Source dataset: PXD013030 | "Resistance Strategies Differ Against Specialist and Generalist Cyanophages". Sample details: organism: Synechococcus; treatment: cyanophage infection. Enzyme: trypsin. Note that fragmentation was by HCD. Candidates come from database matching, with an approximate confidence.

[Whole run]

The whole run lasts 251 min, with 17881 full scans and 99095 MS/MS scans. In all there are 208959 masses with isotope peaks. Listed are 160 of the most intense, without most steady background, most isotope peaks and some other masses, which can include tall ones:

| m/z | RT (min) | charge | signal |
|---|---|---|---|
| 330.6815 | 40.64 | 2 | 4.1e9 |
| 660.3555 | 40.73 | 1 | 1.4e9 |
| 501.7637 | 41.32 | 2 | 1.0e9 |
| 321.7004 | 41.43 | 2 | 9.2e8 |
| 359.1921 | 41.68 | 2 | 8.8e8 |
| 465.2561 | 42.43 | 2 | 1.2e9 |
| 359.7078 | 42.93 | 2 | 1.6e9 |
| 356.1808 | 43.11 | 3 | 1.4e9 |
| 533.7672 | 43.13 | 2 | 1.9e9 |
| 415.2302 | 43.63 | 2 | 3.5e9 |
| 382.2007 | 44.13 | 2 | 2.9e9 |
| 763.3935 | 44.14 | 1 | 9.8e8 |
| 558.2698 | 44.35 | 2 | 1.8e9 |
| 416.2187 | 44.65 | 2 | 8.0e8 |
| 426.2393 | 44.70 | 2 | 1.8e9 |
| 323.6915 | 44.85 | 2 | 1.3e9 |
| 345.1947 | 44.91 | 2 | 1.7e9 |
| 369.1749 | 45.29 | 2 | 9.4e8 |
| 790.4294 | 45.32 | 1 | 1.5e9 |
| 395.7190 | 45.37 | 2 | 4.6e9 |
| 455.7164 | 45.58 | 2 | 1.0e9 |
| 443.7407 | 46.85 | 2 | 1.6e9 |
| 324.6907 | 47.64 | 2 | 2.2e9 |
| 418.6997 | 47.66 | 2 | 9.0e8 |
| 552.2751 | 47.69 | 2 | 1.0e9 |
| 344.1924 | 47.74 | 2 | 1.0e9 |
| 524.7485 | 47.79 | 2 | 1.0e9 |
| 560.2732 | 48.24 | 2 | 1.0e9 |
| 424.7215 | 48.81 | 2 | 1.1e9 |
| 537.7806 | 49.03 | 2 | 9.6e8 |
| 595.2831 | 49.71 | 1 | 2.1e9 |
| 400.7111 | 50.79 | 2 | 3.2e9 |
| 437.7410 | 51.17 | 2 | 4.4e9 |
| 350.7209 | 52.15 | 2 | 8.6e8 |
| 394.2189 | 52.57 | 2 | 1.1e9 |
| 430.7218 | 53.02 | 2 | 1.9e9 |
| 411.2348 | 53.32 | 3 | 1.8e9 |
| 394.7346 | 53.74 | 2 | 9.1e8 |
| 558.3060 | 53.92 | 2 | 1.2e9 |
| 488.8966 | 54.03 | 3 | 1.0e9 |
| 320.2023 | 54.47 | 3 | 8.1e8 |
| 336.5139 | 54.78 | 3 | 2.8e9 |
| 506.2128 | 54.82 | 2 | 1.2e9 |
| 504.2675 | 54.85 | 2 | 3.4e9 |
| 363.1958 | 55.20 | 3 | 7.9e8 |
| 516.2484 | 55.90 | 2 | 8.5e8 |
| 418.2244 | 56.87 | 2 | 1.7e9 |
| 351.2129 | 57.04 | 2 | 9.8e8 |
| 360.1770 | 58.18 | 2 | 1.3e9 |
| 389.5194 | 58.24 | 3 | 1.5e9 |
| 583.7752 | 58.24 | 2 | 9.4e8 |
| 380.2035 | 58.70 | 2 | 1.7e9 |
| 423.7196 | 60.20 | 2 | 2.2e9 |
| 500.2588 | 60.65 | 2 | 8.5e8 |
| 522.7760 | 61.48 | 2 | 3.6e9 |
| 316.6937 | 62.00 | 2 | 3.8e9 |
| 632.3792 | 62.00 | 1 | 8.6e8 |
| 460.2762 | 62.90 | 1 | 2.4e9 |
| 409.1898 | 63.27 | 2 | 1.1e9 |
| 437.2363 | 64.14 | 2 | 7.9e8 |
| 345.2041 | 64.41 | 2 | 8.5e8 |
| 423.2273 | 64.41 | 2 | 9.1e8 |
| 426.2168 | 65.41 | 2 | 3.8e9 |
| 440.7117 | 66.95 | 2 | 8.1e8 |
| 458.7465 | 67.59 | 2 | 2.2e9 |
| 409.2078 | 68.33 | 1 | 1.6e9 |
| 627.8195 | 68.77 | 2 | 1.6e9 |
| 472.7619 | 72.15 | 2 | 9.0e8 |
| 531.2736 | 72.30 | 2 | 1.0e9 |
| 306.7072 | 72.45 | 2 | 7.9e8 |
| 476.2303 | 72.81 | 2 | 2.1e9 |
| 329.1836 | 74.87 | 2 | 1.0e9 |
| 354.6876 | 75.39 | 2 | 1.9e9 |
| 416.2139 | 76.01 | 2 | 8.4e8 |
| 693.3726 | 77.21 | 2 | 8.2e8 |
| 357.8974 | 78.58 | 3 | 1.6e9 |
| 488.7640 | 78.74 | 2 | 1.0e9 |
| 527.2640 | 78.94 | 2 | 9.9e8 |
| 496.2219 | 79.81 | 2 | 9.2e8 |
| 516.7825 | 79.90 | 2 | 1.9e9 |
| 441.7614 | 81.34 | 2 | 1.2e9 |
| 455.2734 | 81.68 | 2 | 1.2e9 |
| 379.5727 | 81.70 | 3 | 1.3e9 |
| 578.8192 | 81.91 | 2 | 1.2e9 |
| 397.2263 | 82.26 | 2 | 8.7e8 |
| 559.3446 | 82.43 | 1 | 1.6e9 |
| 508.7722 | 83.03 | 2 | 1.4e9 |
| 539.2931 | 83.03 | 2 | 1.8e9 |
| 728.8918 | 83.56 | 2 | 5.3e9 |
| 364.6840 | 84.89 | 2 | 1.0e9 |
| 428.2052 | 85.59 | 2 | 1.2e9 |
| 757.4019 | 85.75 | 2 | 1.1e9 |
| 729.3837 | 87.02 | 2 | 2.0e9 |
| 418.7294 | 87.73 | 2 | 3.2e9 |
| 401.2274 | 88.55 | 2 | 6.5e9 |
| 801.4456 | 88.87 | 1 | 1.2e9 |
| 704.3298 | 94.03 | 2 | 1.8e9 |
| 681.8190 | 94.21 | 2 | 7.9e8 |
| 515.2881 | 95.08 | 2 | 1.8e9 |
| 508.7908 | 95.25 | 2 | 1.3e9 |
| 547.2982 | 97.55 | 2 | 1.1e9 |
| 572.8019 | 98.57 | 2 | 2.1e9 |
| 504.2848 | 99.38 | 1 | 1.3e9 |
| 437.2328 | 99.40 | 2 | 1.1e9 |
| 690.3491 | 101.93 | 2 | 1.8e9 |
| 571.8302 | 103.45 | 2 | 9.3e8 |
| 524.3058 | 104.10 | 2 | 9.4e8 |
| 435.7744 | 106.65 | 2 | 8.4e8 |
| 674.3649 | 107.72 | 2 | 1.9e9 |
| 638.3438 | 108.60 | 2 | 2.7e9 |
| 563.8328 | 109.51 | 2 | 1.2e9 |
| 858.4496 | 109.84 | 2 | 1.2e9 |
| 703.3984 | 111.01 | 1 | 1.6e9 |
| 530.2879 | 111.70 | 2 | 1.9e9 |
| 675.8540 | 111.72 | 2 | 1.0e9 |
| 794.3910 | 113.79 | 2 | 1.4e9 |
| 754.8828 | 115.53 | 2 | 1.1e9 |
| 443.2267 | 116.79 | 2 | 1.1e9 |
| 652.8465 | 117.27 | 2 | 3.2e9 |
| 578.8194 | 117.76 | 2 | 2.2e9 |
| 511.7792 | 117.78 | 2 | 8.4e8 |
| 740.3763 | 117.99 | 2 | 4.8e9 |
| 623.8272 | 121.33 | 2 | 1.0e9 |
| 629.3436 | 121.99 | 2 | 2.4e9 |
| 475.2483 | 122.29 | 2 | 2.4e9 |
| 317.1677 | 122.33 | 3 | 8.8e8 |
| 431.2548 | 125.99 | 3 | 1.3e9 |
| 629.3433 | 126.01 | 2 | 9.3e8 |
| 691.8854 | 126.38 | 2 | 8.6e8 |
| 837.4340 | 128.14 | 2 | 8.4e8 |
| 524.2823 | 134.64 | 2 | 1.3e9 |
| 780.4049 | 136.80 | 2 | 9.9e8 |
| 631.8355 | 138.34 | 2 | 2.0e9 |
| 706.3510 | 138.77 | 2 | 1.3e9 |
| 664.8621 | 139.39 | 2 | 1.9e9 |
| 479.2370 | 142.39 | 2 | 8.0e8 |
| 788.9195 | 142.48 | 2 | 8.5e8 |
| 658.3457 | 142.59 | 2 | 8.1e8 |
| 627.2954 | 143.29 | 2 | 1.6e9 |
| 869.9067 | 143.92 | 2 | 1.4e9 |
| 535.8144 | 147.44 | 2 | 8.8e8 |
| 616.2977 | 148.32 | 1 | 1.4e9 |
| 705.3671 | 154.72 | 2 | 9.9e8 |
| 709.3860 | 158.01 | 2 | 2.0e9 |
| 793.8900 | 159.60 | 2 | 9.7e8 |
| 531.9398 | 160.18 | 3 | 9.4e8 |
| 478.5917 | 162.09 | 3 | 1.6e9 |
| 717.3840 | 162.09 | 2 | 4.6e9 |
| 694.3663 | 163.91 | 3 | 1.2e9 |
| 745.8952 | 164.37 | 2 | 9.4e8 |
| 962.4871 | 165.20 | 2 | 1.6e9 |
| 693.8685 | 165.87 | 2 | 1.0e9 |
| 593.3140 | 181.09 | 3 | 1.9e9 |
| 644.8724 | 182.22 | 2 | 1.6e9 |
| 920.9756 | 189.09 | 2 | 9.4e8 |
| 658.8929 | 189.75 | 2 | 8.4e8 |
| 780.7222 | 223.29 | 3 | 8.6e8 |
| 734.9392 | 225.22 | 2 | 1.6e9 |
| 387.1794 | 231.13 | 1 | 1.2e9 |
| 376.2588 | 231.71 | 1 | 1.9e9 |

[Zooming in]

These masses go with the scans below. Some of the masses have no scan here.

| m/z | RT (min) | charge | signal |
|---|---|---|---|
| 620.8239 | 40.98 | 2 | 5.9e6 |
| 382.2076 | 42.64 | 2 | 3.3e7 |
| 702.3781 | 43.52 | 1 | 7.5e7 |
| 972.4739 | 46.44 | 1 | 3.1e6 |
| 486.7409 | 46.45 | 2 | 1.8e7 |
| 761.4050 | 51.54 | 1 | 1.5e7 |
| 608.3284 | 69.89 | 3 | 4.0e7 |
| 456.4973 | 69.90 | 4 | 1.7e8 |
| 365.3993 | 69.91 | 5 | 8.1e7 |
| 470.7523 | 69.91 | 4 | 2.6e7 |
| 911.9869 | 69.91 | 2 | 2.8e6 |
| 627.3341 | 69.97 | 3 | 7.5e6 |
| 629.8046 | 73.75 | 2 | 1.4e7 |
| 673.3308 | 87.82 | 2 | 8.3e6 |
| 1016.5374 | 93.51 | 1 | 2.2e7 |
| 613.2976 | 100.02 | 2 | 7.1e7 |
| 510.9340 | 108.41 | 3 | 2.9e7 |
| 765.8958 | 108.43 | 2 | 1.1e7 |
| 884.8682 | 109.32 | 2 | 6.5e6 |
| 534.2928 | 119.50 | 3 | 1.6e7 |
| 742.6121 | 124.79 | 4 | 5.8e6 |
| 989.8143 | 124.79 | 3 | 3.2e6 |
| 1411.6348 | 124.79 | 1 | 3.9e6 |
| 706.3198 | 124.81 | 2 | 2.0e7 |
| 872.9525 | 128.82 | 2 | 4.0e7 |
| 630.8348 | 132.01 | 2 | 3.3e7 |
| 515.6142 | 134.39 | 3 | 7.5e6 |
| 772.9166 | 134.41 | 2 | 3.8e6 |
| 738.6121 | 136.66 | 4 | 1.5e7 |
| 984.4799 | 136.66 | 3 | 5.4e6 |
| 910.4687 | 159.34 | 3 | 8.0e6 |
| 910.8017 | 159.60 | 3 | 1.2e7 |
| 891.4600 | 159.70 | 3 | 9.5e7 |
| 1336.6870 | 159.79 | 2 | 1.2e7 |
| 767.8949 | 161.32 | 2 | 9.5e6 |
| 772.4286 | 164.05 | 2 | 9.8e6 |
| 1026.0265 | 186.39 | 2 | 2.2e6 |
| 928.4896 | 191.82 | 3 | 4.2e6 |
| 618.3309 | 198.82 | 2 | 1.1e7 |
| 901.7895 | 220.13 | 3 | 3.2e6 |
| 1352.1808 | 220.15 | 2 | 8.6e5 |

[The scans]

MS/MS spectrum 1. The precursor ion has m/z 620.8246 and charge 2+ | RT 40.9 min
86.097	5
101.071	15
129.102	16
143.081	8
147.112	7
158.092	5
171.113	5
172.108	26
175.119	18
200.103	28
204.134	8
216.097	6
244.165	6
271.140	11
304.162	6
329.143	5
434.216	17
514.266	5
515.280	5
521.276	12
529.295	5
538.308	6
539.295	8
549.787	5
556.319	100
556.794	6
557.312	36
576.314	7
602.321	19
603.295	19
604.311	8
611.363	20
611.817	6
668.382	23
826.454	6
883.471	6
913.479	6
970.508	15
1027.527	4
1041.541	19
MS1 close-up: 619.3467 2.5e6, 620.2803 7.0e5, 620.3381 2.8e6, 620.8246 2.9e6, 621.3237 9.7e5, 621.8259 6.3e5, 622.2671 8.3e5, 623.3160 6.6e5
Ions assigned: 147.112 y1 +K; 244.165 y2 +P; 611.363 y5 +PNR; 826.454 y7 +SQ; 913.479 y8 +S; 970.508 y9 +G; 1041.541 y10 +A; 521.276 y10²⁺; 556.794 y11²⁺ +A; 200.103 b2 +[+57.0215]-AA; 271.140 b3 +A; 129.102 y1-H2O; 101.071 a1; 172.108 a2; 611.817 parent-H2O²⁺; 216.097 internal-AGS
Best hit: [+57.0215]-AAAGSSQPNRPK
Conf.: 75%
Not ruled out: something unlisted (prob. 25%)

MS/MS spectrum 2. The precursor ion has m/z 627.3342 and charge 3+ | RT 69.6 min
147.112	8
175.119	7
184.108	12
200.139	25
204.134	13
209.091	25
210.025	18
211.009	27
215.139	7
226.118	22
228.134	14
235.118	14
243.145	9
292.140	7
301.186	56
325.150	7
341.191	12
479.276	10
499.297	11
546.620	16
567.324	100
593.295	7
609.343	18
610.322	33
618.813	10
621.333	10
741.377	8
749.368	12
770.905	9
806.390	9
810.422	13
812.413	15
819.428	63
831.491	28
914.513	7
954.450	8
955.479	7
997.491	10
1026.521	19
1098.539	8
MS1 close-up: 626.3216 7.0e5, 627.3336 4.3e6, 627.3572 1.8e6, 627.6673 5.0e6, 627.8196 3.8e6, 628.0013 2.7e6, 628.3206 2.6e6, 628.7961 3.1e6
Ions assigned: 147.112 y1 +K; 204.134 y2 +G; 341.191 y3 +H; 749.368 y6 +H[+57.0215]VD; 806.390 y7 +G; 770.905 y14²⁺; 819.428 y15²⁺ +P; 546.620 y15³⁺; 243.145 b2 +NK; 810.422 y15-H2O²⁺; 226.118 b2-NH3; 621.333 parent-H2O³⁺
Best hit: NKPHVNIGTIGH[+57.0215]VDHGK
Conf.: 25%
Not ruled out: NKPHVNIGTIGHVD[+57.0215]HGK (prob. 5%); something unlisted (prob. 70%)

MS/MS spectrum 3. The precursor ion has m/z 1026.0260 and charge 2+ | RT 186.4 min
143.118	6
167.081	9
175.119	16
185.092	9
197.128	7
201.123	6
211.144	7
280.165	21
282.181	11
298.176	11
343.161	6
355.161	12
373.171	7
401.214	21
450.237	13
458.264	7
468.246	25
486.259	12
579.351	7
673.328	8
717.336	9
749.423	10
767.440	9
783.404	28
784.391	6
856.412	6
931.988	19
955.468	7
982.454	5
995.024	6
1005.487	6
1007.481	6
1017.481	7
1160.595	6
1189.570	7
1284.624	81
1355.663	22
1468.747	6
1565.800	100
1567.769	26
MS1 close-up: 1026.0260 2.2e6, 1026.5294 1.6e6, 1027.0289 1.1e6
Ions assigned: 175.119 y1 +R; 401.214 y3 +PE; 717.336 y6 +C[+57.0215]GV; 1284.624 y11; 1355.663 y12 +A; 1468.747 y13 +L; 1565.800 y14 +P; 783.404 y14²⁺; 931.988 y17²⁺ +PSL; 373.171 b4; 486.259 b5 +L; 355.161 b4-H2O; 468.246 b5-H2O; 749.423 b8-H2O; 458.264 a5; 167.081 internal-SP-H2O; 185.092 internal-SP; 197.128 internal-PV; 201.123 internal-SL; 211.144 internal-LP; 280.165 internal-PSL-H2O; 282.181 internal-PLA; 298.176 internal-PSL; 579.351 internal-PSLPLA
Best hit: TSPSLPLAPVEELC[+57.0215]GVPER
Conf.: 99%
Not ruled out: none

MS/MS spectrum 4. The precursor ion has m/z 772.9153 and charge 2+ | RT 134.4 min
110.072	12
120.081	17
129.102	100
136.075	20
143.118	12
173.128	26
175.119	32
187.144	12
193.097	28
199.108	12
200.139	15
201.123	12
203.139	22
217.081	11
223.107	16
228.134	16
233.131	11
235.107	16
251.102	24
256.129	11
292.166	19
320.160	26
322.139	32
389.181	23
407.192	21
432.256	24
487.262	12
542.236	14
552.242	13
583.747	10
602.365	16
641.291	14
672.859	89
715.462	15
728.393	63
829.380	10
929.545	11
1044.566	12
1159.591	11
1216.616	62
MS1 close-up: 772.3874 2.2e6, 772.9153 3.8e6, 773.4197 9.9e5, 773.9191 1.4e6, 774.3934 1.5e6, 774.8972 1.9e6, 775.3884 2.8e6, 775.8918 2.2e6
Ions assigned: 175.119 y1 +R; 432.256 y4 +GLS; 602.365 y6 +AV; 929.545 y9 +DVL; 1044.566 y10 +D; 1159.591 y11 +D; 1216.616 y12 +G; 672.859 y13²⁺ +K; 201.123 b2 +SL; 173.128 a2; 228.134 internal-AVG
Best hit: SLKGDDDVLAVGLSR
Conf.: 99%
Not ruled out: none

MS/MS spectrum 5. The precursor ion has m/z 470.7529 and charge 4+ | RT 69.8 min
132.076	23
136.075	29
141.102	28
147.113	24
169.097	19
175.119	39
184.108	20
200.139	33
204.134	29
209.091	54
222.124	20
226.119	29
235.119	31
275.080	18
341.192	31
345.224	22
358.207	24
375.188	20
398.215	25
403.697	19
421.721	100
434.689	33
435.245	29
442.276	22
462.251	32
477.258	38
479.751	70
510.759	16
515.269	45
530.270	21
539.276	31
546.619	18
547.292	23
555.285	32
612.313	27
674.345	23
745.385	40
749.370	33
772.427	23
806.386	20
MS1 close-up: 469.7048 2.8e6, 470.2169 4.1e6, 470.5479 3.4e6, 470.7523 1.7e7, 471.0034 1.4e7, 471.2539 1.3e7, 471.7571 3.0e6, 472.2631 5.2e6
Ions assigned: 147.113 y1 +K; 204.134 y2 +G; 341.192 y3 +H; 555.285 y5 +VD; 749.370 y6 +H[+57.0215]; 375.188 y6²⁺; 806.386 y7 +G; 403.697 y7²⁺; 510.759 y9²⁺ +TI; 539.276 y10²⁺ +G; 546.619 y15³⁺; 477.258 b4; 530.270 y10-H2O²⁺; 226.119 b2-NH3
Best hit: NKPHVNIGTIGH[+57.0215]VDHGK
Conf.: 35%
Not ruled out: NKPHVNIGTIGHVDH[+57.0215]GK (prob. 30%); NKPHVNIGTIGHVD[+57.0215]HGK (prob. 10%); something unlisted (prob. 25%)

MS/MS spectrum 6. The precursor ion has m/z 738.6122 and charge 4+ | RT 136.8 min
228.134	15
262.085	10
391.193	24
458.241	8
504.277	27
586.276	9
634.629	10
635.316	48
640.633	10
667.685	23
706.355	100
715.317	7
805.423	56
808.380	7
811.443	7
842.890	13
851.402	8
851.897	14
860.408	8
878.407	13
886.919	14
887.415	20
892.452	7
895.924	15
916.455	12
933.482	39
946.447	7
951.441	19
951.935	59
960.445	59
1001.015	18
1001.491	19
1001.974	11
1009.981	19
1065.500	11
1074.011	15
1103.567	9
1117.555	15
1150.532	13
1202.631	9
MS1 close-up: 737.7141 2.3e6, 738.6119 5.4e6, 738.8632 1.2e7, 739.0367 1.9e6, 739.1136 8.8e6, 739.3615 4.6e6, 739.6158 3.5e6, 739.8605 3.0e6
Ions assigned: 391.193 y3 +SER; 504.277 y4 +L; 635.316 y5 +M; 706.355 y6 +A; 805.423 y7 +V; 933.482 y8 +Q; 860.408 b16²⁺; 895.924 b17²⁺ +A; 960.445 b18²⁺ +E; 640.633 b18³⁺; 1009.981 b19²⁺ +V; 1074.011 b20²⁺ +Q; 916.455 y8-NH3; 458.241 y8-H2O²⁺; 808.380 b15-NH3²⁺; 851.402 b16-H2O²⁺; 851.897 b16-NH3²⁺; 886.919 b17-H2O²⁺; 887.415 b17-NH3²⁺; 951.441 b18-H2O²⁺; 951.935 b18-NH3²⁺; 1065.500 b20-NH3²⁺; 228.134 internal-IN
Best hit: QQLINTHQTHGTDTGSAEVQVAMLSER
Conf.: 90%
Not ruled out: none

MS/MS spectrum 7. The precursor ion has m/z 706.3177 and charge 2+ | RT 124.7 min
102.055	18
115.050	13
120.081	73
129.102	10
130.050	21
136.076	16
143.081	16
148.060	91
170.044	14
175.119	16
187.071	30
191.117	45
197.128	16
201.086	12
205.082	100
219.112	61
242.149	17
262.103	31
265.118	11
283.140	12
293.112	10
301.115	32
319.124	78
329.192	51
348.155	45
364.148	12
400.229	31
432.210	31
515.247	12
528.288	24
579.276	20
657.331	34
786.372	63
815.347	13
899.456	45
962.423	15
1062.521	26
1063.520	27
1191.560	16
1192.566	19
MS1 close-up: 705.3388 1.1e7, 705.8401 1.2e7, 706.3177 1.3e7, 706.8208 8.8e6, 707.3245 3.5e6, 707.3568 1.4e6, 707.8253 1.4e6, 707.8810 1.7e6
Ions assigned: 148.060 y1 +E; 205.082 y2 +G; 262.103 y3 +G; 319.124 y4 +G; 432.210 y5 +I; 579.276 y6 +F; 143.081 b2 +AA; 242.149 b3 +V; 515.247 b6 +SAD; 130.050 y1-H2O; 187.071 y2-H2O; 301.115 y4-H2O; 815.347 b10-H2O; 962.423 b11-H2O; 115.050 internal-GG; 102.055 imm. E; 120.081 imm. F
Best hit: AAVSADSSGSFIGGGE
Conf.: 99%
Not ruled out: none

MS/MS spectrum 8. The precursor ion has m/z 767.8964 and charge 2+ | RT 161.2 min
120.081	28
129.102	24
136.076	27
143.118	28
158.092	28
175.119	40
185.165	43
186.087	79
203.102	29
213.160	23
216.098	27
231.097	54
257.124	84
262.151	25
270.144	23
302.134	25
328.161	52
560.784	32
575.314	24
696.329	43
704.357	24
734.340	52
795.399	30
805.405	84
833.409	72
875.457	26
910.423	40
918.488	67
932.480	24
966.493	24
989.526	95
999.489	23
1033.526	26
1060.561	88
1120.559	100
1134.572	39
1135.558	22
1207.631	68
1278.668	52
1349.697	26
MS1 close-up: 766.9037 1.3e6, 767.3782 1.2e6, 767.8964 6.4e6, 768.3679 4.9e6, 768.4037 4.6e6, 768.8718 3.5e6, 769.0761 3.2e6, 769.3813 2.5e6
Ions assigned: 175.119 y1 +R; 575.314 y5; 704.357 y6 +E; 805.405 y7 +T; 918.488 y8 +L; 989.526 y9 +A; 1060.561 y10 +A; 1207.631 y11 +F; 1278.668 y12 +A; 1349.697 y13 +A; 186.087 b2 +NA; 257.124 b3 +A; 328.161 b4 +A; 158.092 a2; 203.102 internal-TE-CO; 231.097 internal-TE; 120.081 imm. F
Best hit: NAAAFAALTETGEIR
Conf.: 99%
Not ruled out: none

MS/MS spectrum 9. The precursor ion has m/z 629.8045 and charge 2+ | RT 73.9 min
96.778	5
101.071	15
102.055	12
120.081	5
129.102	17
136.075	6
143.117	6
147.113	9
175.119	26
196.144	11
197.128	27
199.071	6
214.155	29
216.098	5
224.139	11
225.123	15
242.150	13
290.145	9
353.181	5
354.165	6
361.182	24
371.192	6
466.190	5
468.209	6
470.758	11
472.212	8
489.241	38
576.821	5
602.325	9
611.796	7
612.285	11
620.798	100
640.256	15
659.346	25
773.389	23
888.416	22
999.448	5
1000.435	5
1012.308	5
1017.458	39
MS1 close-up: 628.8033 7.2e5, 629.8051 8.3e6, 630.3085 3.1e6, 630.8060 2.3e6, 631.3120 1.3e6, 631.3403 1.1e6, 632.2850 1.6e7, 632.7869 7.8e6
Ions assigned: 175.119 y1 +R; 290.145 y2 +D; 361.182 y3 +A; 489.241 y4 +Q; 602.325 y5 +I; 659.346 y6 +G; 773.389 y7 +N; 888.416 y8 +D; 1017.458 y9 +E; 242.150 b2 +QL; 371.192 b3 +E; 472.212 y4-NH3; 999.448 y9-H2O; 1000.435 y9-NH3; 224.139 b2-H2O; 225.123 b2-NH3; 353.181 b3-H2O; 354.165 b3-NH3; 468.209 b4-H2O; 640.256 b6-NH3; 101.071 a1; 214.155 a2; 620.798 parent-H2O²⁺; 102.055 imm. E
Best hit: QLEDNGIQADR
Conf.: 99%
Not ruled out: none

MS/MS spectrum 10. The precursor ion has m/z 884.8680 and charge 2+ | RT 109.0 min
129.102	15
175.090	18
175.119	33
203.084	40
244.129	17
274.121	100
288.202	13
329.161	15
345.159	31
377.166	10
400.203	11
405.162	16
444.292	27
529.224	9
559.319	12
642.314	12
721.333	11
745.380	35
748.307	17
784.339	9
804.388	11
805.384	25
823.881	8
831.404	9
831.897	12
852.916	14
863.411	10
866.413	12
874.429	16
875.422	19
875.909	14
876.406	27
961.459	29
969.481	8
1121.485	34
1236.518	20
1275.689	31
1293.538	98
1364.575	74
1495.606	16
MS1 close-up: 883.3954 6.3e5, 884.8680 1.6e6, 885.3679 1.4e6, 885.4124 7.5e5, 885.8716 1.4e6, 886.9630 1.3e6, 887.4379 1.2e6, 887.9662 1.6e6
Ions assigned: 175.119 y1 +R; 288.202 y2 +I; 444.292 y4 +GV; 559.319 y5 +D; 745.380 y7 +GE; 874.429 y8 +E; 961.459 y9 +S; 1121.485 y10 +C[+57.0215]; 1236.518 y11 +D; 1293.538 y12 +G; 1364.575 y13 +A; 1495.606 y14 +M; 748.307 y14²⁺; 203.084 b2 +MA; 274.121 b3 +A; 405.162 b4 +M; 175.090 a2; 377.166 a4; 345.159 internal-AAMA
Best hit: MAAMAGDC[+57.0215]SEGEDGVIR
Conf.: 99%
Not ruled out: none

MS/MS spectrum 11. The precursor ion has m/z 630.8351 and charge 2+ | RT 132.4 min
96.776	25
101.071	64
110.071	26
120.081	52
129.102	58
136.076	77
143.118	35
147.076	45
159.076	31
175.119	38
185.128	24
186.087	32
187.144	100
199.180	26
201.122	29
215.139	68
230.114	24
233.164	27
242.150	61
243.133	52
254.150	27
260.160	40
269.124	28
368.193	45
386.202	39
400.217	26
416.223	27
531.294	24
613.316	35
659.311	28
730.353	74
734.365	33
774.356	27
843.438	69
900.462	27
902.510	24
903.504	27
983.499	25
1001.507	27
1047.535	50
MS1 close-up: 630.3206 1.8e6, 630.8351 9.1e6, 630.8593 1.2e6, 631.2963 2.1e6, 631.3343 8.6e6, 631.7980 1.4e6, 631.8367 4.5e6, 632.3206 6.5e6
Ions assigned: 260.160 y2 +QL; 386.202 b3 +KEQ; 659.311 b5 +C[+57.0215]L; 730.353 b6 +A; 843.438 b7 +L; 900.462 b8 +G; 1001.507 b9 +T; 242.150 y2-H2O; 243.133 y2-NH3; 400.217 y4-H2O; 368.193 b3-H2O; 983.499 b9-H2O; 101.071 imm. Q
Best hit: KEQC[+57.0215]LALGTQL
Conf.: 99%
Not ruled out: none

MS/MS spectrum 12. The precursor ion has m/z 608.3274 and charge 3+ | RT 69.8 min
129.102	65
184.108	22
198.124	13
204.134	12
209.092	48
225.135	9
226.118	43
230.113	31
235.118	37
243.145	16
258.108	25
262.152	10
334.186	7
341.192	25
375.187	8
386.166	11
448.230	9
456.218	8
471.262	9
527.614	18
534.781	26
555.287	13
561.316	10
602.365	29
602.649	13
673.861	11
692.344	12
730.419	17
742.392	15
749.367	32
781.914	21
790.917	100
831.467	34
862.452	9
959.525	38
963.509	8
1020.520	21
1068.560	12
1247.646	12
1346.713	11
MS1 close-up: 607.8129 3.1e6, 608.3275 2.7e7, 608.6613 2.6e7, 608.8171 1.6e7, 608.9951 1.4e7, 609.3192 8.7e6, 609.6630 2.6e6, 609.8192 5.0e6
Ions assigned: 204.134 y2 +GK; 341.192 y3 +H; 456.218 y4 +D; 555.287 y5 +V; 692.344 y6 +H; 749.367 y7 +G; 375.187 y7²⁺; 862.452 y8 +I; 1020.520 y10 +GT; 1247.646 y12 +NI; 1346.713 y13 +V; 673.861 y13²⁺; 742.392 y14²⁺ +H; 790.917 y15²⁺ +P; 527.614 y15³⁺; 243.145 b2 +NK; 129.102 y1-H2O; 781.914 y15-H2O²⁺; 225.135 b2-H2O; 226.118 b2-NH3; 602.649 parent-NH3³⁺; 235.118 internal-PH; 334.186 internal-PHV; 448.230 internal-PHVN; 561.316 internal-PHVNI
Best hit: NKPHVNIGTIGHVDHGK
Conf.: 99%
Not ruled out: none

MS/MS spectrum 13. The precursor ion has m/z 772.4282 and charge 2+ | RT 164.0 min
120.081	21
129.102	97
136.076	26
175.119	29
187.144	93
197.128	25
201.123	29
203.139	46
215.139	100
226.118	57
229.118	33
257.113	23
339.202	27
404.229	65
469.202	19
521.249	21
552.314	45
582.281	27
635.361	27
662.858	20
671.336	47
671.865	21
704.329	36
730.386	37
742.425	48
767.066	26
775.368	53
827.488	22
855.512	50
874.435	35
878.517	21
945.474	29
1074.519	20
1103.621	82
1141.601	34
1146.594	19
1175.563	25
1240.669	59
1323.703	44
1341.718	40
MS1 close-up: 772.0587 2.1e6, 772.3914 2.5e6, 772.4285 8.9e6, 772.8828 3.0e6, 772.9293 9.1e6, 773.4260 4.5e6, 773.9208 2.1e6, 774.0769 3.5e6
Ions assigned: 203.139 y2 +IA; 404.229 b4; 742.425 b7 +PQI; 855.512 b8 +I; 1141.601 b11 +NDG; 1240.669 b12 +V; 1341.718 b13 +T; 671.336 y7-H2O; 1323.703 b13-H2O; 226.118 internal-GAP; 339.202 internal-PQI; 120.081 imm. F
Best hit: KFGAPQIINDGVTIA
Conf.: 90%
Not ruled out: none

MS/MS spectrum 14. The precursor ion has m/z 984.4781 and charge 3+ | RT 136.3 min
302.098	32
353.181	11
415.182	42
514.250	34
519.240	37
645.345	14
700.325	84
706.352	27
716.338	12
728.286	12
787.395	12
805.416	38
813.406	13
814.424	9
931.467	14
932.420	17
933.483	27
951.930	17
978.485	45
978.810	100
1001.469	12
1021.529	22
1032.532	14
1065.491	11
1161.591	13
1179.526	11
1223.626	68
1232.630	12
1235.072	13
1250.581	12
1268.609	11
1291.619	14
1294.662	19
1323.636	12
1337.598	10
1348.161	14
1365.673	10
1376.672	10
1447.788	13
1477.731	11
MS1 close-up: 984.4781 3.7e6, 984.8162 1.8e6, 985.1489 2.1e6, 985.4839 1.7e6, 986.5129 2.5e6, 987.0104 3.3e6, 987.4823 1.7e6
Same neutral mass as scan 6, in a different charge state and at about the same time. Recurring here: that scan's y6, y7 and y8.
Ions assigned: 706.352 y6; 805.416 y7 +V; 933.483 y8 +Q; 1032.532 y9 +V; 1161.591 y10 +E; 1232.630 y11 +A; 1376.672 y13 +GS; 1477.731 y14 +T; 1235.072 y23²⁺; 1291.619 y24²⁺ +I; 1348.161 y25²⁺ +L; 353.181 b3-NH3; 951.930 b18-NH3²⁺; 1001.469 b19-NH3²⁺; 1065.491 b20-NH3²⁺; 978.485 parent-H2O³⁺; 978.810 parent-NH3³⁺
Best hit: QQLINTHQTHGTDTGSAEVQVAMLSER
Conf.: 90%
Not ruled out: none

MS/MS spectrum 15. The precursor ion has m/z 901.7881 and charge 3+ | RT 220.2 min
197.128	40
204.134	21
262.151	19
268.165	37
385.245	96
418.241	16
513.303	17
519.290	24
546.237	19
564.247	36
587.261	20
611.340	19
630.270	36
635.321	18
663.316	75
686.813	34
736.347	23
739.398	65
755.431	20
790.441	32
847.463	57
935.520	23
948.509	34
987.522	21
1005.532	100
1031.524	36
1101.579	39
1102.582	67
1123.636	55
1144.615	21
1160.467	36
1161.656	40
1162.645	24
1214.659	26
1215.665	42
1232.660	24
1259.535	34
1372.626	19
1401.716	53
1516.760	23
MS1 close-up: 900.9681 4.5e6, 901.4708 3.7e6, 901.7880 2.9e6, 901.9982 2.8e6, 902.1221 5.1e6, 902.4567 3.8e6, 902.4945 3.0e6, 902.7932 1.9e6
Ions assigned: 262.151 y2 +SR; 418.241 y4 +GV; 519.290 y5 +T; 790.441 y8 +GTI; 847.463 y9 +G; 948.509 y10 +T; 1005.532 y11 +G; 1232.660 y14 +AGV; 1160.467 b10; 1259.535 b11 +V; 1372.626 b12 +L; 987.522 y11-H2O; 1214.659 y14-H2O
Best hit: IWNDC[+57.0215]DGAIDVLVAGVGTGGTITGVSR
Conf.: 90%
Not ruled out: none

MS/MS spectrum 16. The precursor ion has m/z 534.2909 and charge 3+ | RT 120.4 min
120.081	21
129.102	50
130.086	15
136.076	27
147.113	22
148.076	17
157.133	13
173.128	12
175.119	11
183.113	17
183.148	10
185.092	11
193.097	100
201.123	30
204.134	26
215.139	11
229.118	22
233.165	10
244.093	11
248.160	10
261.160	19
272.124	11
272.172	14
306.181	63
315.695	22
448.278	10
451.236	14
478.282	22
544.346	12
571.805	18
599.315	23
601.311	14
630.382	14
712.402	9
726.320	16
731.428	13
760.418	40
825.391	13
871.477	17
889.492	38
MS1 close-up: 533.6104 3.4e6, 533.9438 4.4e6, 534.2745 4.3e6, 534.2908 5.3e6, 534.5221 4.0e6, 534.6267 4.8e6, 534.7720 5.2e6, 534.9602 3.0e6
Ions assigned: 147.113 y1 +K; 173.128 y3²⁺ +VV; 544.346 y5 +AQ; 760.418 y7 +SE; 599.315 b5; 712.402 b6 +L; 129.102 y1-H2O; 130.086 y1-NH3
Best hit: NKVEQLESEAQVVK
Conf.: 90%
Not ruled out: none

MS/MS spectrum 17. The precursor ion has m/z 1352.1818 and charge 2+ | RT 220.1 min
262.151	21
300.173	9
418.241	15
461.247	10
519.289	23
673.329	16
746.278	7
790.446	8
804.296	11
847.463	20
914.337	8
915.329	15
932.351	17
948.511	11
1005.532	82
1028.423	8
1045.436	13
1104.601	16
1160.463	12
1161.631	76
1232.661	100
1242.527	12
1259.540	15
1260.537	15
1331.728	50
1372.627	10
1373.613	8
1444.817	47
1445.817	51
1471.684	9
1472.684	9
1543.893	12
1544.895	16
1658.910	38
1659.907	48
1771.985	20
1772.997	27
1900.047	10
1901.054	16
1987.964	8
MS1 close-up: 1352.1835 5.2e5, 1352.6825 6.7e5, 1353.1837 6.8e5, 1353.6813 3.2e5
Same neutral mass as scan 15, at another charge and at about the same time. Recurring here: scan 15's y2, y4, y5, y8, y9, y10, y11 and y14.
Ions assigned: 262.151 y2 +SR; 418.241 y4 +GV; 519.289 y5 +T; 790.446 y8 +GTI; 847.463 y9 +G; 948.511 y10 +T; 1005.532 y11 +G; 1104.601 y12 +V; 1161.631 y13 +G; 1232.661 y14 +A; 1331.728 y15 +V; 1444.817 y16 +L; 1543.893 y17 +V; 1658.910 y18 +D; 1771.985 y19 +I; 1900.047 y21 +GA; 300.173 b2 +IW; 804.296 b6; 932.351 b8 +GA; 1045.436 b9 +I; 1160.463 b10 +D; 1259.540 b11 +V; 1372.627 b12 +L; 1471.684 b13 +V; 914.337 b8-H2O; 915.329 b8-NH3; 1028.423 b9-NH3; 1242.527 b11-NH3; 1260.537 b11 M+1; 1445.817 y16 M+1; 1472.684 b13 M+1; 1544.895 y17 M+1; 1659.907 y18 M+1; 1772.997 y19 M+1; 1901.054 y21 M+1
Best hit: IWNDC[+57.0215]DGAIDVLVAGVGTGGTITGVSR
Conf.: 90%
Not ruled out: none

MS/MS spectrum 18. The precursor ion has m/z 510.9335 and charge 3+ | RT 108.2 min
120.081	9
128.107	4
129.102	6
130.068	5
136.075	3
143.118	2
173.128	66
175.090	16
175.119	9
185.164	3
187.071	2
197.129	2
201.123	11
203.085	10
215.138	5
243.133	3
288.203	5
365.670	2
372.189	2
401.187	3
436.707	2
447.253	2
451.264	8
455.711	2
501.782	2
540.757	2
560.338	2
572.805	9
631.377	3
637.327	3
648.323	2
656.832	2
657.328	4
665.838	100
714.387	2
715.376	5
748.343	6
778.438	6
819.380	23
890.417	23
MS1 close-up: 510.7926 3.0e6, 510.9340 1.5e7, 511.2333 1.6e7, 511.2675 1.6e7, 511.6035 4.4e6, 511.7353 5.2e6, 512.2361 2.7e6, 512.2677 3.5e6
Ions assigned: 175.119 y1 +R; 451.264 y8²⁺; 572.805 y10²⁺ +NE; 637.327 y11²⁺ +E; 665.838 y12²⁺ +G; 715.376 y13²⁺ +V; 201.123 b2 +TV; 714.387 y6-NH3; 656.832 y12-H2O²⁺; 657.328 y12-NH3²⁺; 173.128 a2; 187.071 internal-GE; 215.138 internal-IE-CO; 243.133 internal-IE
Best hit: TVGENEGIESALRR
Conf.: 90%
Not ruled out: none

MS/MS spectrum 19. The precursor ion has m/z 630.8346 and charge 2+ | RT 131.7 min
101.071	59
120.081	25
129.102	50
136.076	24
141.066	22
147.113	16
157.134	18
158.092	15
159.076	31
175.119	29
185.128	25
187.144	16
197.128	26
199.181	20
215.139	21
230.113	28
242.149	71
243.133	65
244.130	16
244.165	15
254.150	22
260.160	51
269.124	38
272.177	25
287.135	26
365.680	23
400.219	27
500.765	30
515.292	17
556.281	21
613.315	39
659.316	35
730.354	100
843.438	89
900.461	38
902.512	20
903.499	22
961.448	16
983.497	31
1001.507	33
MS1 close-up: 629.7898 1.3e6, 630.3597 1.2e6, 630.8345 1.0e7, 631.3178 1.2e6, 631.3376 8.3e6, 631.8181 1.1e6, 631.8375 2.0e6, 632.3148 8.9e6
Same precursor as scan 11. Shared peaks include scan 11's b5, b6, b7, b8, b9 and y2.
Ions assigned: 260.160 y2 +QL; 659.316 b5; 730.354 b6 +A; 365.680 b6²⁺; 843.438 b7 +L; 900.461 b8 +G; 1001.507 b9 +T; 242.149 y2-H2O; 243.133 y2-NH3; 400.219 y4-H2O; 983.497 b9-H2O; 556.281 b10-H2O²⁺; 269.124 internal-GTQ-H2O; 287.135 internal-GTQ; 101.071 imm. Q
Best hit: KEQC[+57.0215]LALGTQL
Conf.: 99%
Not ruled out: none

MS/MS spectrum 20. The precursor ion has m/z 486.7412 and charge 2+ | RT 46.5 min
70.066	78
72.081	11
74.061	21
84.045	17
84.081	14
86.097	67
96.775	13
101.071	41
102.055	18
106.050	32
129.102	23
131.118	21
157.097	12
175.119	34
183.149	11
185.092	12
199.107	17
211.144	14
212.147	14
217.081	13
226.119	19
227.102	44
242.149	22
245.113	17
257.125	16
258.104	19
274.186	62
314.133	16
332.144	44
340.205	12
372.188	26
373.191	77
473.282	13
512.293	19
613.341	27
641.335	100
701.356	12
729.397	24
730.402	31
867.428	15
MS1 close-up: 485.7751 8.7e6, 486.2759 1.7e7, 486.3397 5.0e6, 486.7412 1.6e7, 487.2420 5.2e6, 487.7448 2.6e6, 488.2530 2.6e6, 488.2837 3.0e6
Ions assigned: 106.050 y1 +S; 332.144 y3 +PE; 512.293 b4; 641.335 b5 +E; 867.428 b7 +PE; 217.081 y2-H2O; 314.133 y3-H2O; 613.341 a5; 70.066 imm. P; 84.045 imm. E-H2O; 86.097 imm. L/I; 101.071 imm. Q; 102.055 imm. E
Best hit: RLNQEPES
Conf.: 85%
Not ruled out: something unlisted (prob. 15%)

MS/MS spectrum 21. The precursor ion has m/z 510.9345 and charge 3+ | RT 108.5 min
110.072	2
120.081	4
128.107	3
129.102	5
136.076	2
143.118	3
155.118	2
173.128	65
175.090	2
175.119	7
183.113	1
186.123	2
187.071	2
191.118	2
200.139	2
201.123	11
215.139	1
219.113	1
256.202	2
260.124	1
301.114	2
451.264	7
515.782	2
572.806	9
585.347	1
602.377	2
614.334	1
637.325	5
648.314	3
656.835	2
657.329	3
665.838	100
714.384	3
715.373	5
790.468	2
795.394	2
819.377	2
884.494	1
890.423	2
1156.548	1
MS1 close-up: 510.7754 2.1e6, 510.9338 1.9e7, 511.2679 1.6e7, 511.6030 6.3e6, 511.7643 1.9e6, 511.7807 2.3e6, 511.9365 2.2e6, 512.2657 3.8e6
The same precursor as scan 18 and at about the same time. The peaks in common include scan 18's b2, y1, y8²⁺, y10²⁺, y11²⁺, y12²⁺ and y13²⁺.
Ions assigned: 175.119 y1 +R; 602.377 y5; 451.264 y8²⁺ +GIE; 515.782 y9²⁺ +E; 572.806 y10²⁺ +N; 637.325 y11²⁺ +E; 665.838 y12²⁺ +G; 715.373 y13²⁺ +V; 201.123 b2 +TV; 585.347 y5-NH3; 714.384 y6-NH3; 884.494 y8-NH3; 656.835 y12-H2O²⁺; 657.329 y12-NH3²⁺; 183.113 b2-H2O; 173.128 a2; 187.071 internal-GE; 301.114 internal-GEN
Best hit: TVGENEGIESALRR
Conf.: 99%
Not ruled out: none

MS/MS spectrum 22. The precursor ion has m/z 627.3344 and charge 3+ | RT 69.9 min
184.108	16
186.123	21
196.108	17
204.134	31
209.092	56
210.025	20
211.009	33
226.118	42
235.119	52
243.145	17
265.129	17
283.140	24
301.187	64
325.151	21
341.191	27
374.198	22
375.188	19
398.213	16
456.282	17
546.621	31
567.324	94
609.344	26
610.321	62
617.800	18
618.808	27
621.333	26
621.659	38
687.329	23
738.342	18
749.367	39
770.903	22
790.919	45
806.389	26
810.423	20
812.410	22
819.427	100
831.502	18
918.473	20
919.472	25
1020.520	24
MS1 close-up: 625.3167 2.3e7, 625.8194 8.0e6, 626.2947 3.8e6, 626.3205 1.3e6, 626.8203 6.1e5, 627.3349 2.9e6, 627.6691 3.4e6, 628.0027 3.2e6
Ions assigned: 204.134 y2 +GK; 398.213 y3 +H[+57.0215]; 749.367 y6 +HVD; 375.188 y6²⁺; 806.389 y7 +G; 919.472 y8 +I; 1020.520 y9 +T; 770.903 y14²⁺; 819.427 y15²⁺ +P; 546.621 y15³⁺; 243.145 b2 +NK; 186.123 y2-H2O; 810.423 y15-H2O²⁺; 226.118 b2-NH3; 621.333 parent-H2O³⁺; 621.659 parent-NH3³⁺
Best hit: NKPHVNIGTIGHVDH[+57.0215]GK
Conf.: 15%
Not ruled out: NKPHVNIGTIGH[+57.0215]VDHGK (prob. 10%); NKPH[+57.0215]VNIGTIGHVDHGK (prob. 5%); something unlisted (prob. 70%)

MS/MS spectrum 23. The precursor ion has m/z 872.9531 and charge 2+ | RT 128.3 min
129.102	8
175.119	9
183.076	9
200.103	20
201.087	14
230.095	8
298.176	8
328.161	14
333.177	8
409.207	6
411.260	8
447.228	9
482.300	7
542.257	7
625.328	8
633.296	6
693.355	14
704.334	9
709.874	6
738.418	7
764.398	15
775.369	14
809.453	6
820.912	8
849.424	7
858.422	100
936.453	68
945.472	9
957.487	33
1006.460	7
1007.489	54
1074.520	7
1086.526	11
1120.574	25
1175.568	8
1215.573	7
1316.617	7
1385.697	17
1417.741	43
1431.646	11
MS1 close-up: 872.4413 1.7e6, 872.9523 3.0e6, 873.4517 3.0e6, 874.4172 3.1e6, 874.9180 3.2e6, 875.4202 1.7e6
Ions assigned: no ion series assigned
Best hit: no peptide assigned

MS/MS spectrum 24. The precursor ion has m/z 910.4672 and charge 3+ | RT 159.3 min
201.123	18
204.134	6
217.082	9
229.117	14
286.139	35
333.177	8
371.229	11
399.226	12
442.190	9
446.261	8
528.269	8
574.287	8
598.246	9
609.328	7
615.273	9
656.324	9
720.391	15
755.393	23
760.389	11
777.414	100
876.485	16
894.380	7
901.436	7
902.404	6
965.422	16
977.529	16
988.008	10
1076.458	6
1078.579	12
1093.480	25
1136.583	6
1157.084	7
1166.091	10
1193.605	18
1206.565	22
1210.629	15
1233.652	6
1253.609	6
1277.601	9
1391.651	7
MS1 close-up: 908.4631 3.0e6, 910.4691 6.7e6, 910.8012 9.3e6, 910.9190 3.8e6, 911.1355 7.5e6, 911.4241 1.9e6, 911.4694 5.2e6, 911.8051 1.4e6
Ions assigned: 204.134 y1 +K[+57.0215]; 333.177 y2 +E; 446.261 y3 +L; 609.328 y4 +Y; 777.414 y6 +PA; 876.485 y7 +V; 977.529 y8 +T; 1078.579 y9 +T; 1193.605 y10 +D; 760.389 y13²⁺ +PTQ; 988.008 y17²⁺; 1166.091 y20²⁺ +EQV; 229.117 b2 +DL; 286.139 b3 +G; 399.226 b4 +I; 528.269 b5 +E; 656.324 b6 +Q; 755.393 b7 +V; 1210.629 b11; 1157.084 y20-H2O²⁺; 201.123 a2; 371.229 a4; 217.082 internal-DT; 442.190 internal-PTQD; 574.287 internal-PAYLE
Best hit: DLGIEQVKPETPTQDTTVPAYLEK[+57.0215]
Conf.: 55%
Not ruled out: DLGIEQVKPETPTQDTTVPAYLE[+57.0215]K (prob. 20%); something unlisted (prob. 25%)

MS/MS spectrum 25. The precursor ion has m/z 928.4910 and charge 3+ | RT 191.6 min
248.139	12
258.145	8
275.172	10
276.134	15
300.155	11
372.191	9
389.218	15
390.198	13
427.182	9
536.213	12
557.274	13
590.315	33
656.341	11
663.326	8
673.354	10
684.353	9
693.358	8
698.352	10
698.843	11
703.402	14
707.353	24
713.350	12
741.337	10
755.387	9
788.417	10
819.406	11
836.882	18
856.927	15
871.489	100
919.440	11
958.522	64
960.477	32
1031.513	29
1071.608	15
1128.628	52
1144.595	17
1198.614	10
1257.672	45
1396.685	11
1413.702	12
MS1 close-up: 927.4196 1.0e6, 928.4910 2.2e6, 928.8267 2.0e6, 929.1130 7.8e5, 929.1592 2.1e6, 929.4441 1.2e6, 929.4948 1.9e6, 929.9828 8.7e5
Ions assigned: 275.172 y2 +QK; 390.198 y3 +D; 590.315 y5 +SI; 703.402 y6 +I; 871.489 y8 +PA; 958.522 y9 +S; 1071.608 y10 +L; 1128.628 y11 +G; 1257.672 y12 +E; 276.134 b2 +QF; 389.218 b3 +L; 1413.702 b13; 707.353 b13²⁺; 856.927 b16²⁺ +IEG; 258.145 y2-NH3; 372.191 b3-NH3; 557.274 b5-NH3; 656.341 b6-NH3; 663.326 b12-NH3²⁺; 1396.685 b13-NH3; 698.352 b13-H2O²⁺; 698.843 b13-NH3²⁺; 755.387 b14-NH3²⁺; 819.406 b15-H2O²⁺; 248.139 a2; 300.155 internal-DAI; 427.182 internal-PDVD
Best hit: QFLGQVDKPDVDAIEGLSPAISIDQK
Conf.: 85%
Not ruled out: QFLGQLDKPDVDGIEGLSPAISIDQK (prob. 15%)

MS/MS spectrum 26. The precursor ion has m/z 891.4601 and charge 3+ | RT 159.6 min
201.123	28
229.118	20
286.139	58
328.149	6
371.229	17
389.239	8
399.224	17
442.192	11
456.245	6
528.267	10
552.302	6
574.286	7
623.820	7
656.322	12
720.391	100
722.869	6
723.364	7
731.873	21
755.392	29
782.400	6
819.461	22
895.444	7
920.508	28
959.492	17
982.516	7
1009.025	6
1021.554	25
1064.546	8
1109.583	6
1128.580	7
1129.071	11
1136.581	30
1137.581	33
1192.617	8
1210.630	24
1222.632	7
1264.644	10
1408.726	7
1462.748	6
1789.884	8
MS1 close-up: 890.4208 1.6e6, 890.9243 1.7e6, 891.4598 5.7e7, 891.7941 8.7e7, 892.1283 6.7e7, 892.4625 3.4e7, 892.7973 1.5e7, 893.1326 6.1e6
Ions assigned: 389.239 y3 +LEK; 552.302 y4 +Y; 720.391 y6 +PA; 819.461 y7 +V; 920.508 y8 +T; 1021.554 y9 +T; 1136.581 y10 +D; 1264.644 y11 +Q; 1462.748 y13 +PT; 731.873 y13²⁺; 782.400 y14²⁺ +T; 1789.884 y16 +PE; 895.444 y16²⁺; 959.492 y17²⁺ +K; 1009.025 y18²⁺ +V; 1137.581 y20²⁺ +EQ; 1222.632 y22²⁺ +GI; 229.118 b2 +DL; 286.139 b3 +G; 399.224 b4 +I; 528.267 b5 +E; 656.322 b6 +Q; 755.392 b7 +V; 1109.583 b10 +KPE; 1210.630 b11 +T; 1408.726 b13 +PT; 371.229 y3-H2O; 623.820 y11-H2O²⁺; 722.869 y13-H2O²⁺; 723.364 y13-NH3²⁺; 1064.546 y19-NH3²⁺; 1128.580 y20-H2O²⁺; 1129.071 y20-NH3²⁺; 1192.617 b11-H2O; 201.123 a2; 328.149 internal-PET; 442.192 internal-PTQD; 456.245 internal-KPET; 574.286 internal-PAYLE
Best hit: DLGIEQVKPETPTQDTTVPAYLEK
Conf.: 99%
Not ruled out: none

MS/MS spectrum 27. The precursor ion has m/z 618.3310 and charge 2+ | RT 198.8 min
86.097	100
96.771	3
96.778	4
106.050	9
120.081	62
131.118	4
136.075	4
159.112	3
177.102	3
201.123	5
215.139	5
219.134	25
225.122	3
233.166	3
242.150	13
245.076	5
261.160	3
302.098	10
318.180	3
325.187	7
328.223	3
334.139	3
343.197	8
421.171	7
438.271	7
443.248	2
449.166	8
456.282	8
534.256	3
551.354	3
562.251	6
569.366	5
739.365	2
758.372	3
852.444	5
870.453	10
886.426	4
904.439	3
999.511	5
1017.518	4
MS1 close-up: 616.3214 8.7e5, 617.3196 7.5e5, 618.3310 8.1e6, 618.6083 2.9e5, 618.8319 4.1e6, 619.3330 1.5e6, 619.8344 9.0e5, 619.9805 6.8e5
Ions assigned: 106.050 y1 +S; 219.134 y2 +L; 242.150 b2 +LQ; 343.197 b3 +T; 456.282 b4 +L; 569.366 b5 +I; 870.453 b8 +DEG; 1017.518 b9 +F; 201.123 y2-H2O; 534.256 y5-H2O; 225.122 b2-NH3; 325.187 b3-H2O; 438.271 b4-H2O; 551.354 b5-H2O; 852.444 b8-H2O; 999.511 b9-H2O; 215.139 internal-TL; 233.166 internal-FL-CO; 245.076 internal-DE; 261.160 internal-FL; 302.098 internal-DEG; 318.180 internal-GFL; 328.223 internal-TLI; 334.139 internal-EGF; 443.248 internal-TLID; 449.166 internal-DEGF; 86.097 imm. L/I; 120.081 imm. F
Best hit: LQTLIDEGFLS
Conf.: 95%
Not ruled out: none

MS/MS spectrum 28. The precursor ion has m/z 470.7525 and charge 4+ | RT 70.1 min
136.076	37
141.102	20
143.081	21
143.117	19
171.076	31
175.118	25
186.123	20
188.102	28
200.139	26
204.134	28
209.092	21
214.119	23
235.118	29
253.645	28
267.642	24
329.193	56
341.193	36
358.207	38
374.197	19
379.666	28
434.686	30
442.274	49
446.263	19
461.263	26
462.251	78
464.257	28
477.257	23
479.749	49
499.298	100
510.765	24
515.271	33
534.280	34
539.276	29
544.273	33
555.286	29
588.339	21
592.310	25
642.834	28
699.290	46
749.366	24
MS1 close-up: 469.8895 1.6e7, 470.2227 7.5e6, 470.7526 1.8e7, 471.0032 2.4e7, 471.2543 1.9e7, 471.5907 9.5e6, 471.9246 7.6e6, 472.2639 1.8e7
Ions assigned: 204.134 y2 +GK; 341.193 y3 +H; 555.286 y5 +VD; 749.366 y7 +GH; 510.765 y10²⁺ +GTI; 534.280 b4; 267.642 b4²⁺; 374.197 b6²⁺ +VN; 186.123 y2-H2O
Best hit: [+57.0215]-NKPHVNIGTIGHVDHGK
Conf.: 20%
Not ruled out: NKPH[+57.0215]VNIGTIGHVDHGK (prob. 10%); NK[+57.0215]PHVNIGTIGHVDHGK (prob. 10%); something unlisted (prob. 60%)

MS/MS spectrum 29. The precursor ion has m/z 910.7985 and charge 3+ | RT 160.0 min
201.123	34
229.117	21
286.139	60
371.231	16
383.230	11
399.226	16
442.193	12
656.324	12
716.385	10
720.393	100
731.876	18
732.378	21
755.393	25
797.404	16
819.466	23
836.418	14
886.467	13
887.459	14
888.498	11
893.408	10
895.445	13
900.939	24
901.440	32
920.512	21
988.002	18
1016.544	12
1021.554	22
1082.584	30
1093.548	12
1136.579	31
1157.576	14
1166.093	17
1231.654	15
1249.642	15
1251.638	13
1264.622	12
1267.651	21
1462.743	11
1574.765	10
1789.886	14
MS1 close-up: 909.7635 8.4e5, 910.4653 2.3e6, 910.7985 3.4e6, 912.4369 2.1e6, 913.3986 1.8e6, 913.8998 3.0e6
Relative to scan 26, this peptide measures about 58.02 Da heavier. Recurring here: that scan's y7, y8, y9, y10, y13, y13²⁺, y16 and y16²⁺. Shifted by that mass, divided by the ion's charge: that scan's y22²⁺ to 1251.638.
Ions assigned: 720.393 y6; 819.466 y7 +V; 920.512 y8 +T; 1021.554 y9 +T; 1136.579 y10 +D; 1462.743 y13 +PTQ; 731.876 y13²⁺; 1789.886 y16 +PET; 895.445 y16²⁺; 1251.638 y22²⁺; 229.117 b2 +DL; 286.139 b3 +G; 399.226 b4 +I; 656.324 b6 +EQ; 755.393 b7 +V; 371.231 y3-H2O; 1093.548 y19-NH3²⁺; 1157.576 y20-H2O²⁺; 201.123 a2; 383.230 internal-VK[+58.0055]P; 442.193 internal-PTQD; 732.378 y13²⁺ M+1
Best hit: DLGIEQVK[+58.0055]PETPTQDTTVPAYLEK
Conf.: 75%
Not ruled out: something unlisted (prob. 25%)

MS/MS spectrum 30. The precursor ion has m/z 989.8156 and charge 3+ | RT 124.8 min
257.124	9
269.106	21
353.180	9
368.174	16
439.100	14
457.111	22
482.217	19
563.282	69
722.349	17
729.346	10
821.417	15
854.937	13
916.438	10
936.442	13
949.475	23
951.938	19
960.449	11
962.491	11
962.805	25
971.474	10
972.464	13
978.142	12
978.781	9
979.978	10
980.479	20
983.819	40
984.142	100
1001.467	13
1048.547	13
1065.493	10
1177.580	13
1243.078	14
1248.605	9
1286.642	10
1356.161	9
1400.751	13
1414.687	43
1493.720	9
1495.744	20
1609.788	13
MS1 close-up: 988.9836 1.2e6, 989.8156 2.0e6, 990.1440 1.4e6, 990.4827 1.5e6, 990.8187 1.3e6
Relative to scan 6, this peptide measures about 16.01 Da heavier. The peaks in common include that scan's b18²⁺. Shifted by that mass: that scan's y6 to 722.349, y7 to 821.417, y8 to 949.475.
Ions assigned: 722.349 y6; 821.417 y7 +V; 949.475 y8 +Q; 1048.547 y9 +V; 1177.580 y10 +E; 1248.605 y11 +A; 1493.720 y14 +TGS; 1243.078 y23²⁺; 1356.161 y25²⁺ +LI; 257.124 b2 +QQ; 960.449 b18²⁺; 353.180 b3-NH3; 729.346 b13-NH3²⁺; 951.938 b18-NH3²⁺; 1001.467 b19-NH3²⁺; 1065.493 b20-NH3²⁺; 983.819 parent-H2O³⁺; 984.142 parent-NH3³⁺
Best hit: QQLINTHQTHGTDTGSAEVQVAM[+15.9949]LSER
Conf.: 90%
Not ruled out: none

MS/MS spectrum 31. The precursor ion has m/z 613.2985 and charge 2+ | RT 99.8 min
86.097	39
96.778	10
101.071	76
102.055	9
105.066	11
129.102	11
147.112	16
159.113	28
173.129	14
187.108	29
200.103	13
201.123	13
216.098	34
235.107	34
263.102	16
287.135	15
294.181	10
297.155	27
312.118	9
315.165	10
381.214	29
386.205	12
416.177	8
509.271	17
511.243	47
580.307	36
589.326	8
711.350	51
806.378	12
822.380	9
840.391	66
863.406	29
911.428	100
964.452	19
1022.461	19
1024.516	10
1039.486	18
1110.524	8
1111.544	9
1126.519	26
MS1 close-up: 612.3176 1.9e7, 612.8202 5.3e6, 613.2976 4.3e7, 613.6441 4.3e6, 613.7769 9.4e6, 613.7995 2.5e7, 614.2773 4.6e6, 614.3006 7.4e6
Ions assigned: no ion series assigned
Best hit: no confident match

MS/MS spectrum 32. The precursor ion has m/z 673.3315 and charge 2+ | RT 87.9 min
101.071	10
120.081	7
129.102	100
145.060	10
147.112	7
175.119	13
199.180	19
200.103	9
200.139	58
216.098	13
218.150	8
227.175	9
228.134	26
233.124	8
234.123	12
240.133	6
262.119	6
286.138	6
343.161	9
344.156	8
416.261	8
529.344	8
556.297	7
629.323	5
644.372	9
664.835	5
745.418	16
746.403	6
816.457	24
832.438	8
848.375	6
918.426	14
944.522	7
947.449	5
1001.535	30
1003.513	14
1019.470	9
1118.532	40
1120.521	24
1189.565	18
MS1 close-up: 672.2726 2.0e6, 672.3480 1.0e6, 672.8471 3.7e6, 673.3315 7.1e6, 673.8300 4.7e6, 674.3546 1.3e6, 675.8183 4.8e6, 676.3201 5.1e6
Ions assigned: 175.119 y1 +R; 240.133 b3-H2O
Best hit: GTVLEAEDTSPAR
Conf.: 45%
Not ruled out: LHDDYGIDQLR isolated at M+1 (prob. 15%); something unlisted (prob. 40%)

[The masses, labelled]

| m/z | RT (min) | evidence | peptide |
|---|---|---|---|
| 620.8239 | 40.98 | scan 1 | [+57.0215]-AAAGSSQPNRPK (uncertain) |
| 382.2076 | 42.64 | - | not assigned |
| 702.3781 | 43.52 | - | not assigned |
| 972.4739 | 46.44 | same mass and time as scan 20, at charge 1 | RLNQEPES |
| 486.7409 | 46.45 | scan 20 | RLNQEPES |
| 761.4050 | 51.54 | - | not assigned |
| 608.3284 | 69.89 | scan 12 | NKPHVNIGTIGHVDHGK |
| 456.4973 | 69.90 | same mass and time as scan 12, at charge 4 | NKPHVNIGTIGHVDHGK |
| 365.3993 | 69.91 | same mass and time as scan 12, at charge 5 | NKPHVNIGTIGHVDHGK |
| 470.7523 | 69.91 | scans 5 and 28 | NKPHVNIGTIGH[+57.0215]VDHGK (only a guess) |
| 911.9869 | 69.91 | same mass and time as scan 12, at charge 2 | NKPHVNIGTIGHVDHGK |
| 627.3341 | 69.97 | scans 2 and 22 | NKPHVNIGTIGH[+57.0215]VDHGK (only a guess) |
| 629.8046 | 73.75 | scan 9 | QLEDNGIQADR |
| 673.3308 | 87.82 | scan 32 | GTVLEAEDTSPAR (only a guess) |
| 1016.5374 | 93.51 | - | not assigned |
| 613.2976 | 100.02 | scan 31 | not assigned |
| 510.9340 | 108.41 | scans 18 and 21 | TVGENEGIESALRR |
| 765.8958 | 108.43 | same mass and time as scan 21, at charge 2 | TVGENEGIESALRR |
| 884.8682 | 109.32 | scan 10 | MAAMAGDC[+57.0215]SEGEDGVIR |
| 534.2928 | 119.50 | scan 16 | NKVEQLESEAQVVK |
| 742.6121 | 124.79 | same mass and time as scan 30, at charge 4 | QQLINTHQTHGTDTGSAEVQVAM[+15.9949]LSER |
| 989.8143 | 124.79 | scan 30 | QQLINTHQTHGTDTGSAEVQVAM[+15.9949]LSER |
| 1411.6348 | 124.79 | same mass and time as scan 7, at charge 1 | AAVSADSSGSFIGGGE |
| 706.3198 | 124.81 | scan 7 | AAVSADSSGSFIGGGE |
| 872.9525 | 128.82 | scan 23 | not assigned |
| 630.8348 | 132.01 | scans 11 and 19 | KEQC[+57.0215]LALGTQL |
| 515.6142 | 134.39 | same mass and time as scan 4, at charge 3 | SLKGDDDVLAVGLSR |
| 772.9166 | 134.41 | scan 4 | SLKGDDDVLAVGLSR |
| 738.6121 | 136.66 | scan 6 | QQLINTHQTHGTDTGSAEVQVAMLSER |
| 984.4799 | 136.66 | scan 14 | QQLINTHQTHGTDTGSAEVQVAMLSER |
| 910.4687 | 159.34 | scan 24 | DLGIEQVKPETPTQDTTVPAYLEK[+57.0215] (uncertain) |
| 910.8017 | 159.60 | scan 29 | DLGIEQVK[+58.0055]PETPTQDTTVPAYLEK (uncertain) |
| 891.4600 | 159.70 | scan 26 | DLGIEQVKPETPTQDTTVPAYLEK |
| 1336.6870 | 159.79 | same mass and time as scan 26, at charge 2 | DLGIEQVKPETPTQDTTVPAYLEK |
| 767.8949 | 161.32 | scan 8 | NAAAFAALTETGEIR |
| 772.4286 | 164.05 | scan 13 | KFGAPQIINDGVTIA |
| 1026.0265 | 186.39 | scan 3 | TSPSLPLAPVEELC[+57.0215]GVPER |
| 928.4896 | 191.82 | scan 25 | QFLGQVDKPDVDAIEGLSPAISIDQK |
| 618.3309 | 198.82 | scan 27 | LQTLIDEGFLS |
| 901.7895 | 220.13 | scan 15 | IWNDC[+57.0215]DGAIDVLVAGVGTGGTITGVSR |
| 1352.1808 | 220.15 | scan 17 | IWNDC[+57.0215]DGAIDVLVAGVGTGGTITGVSR |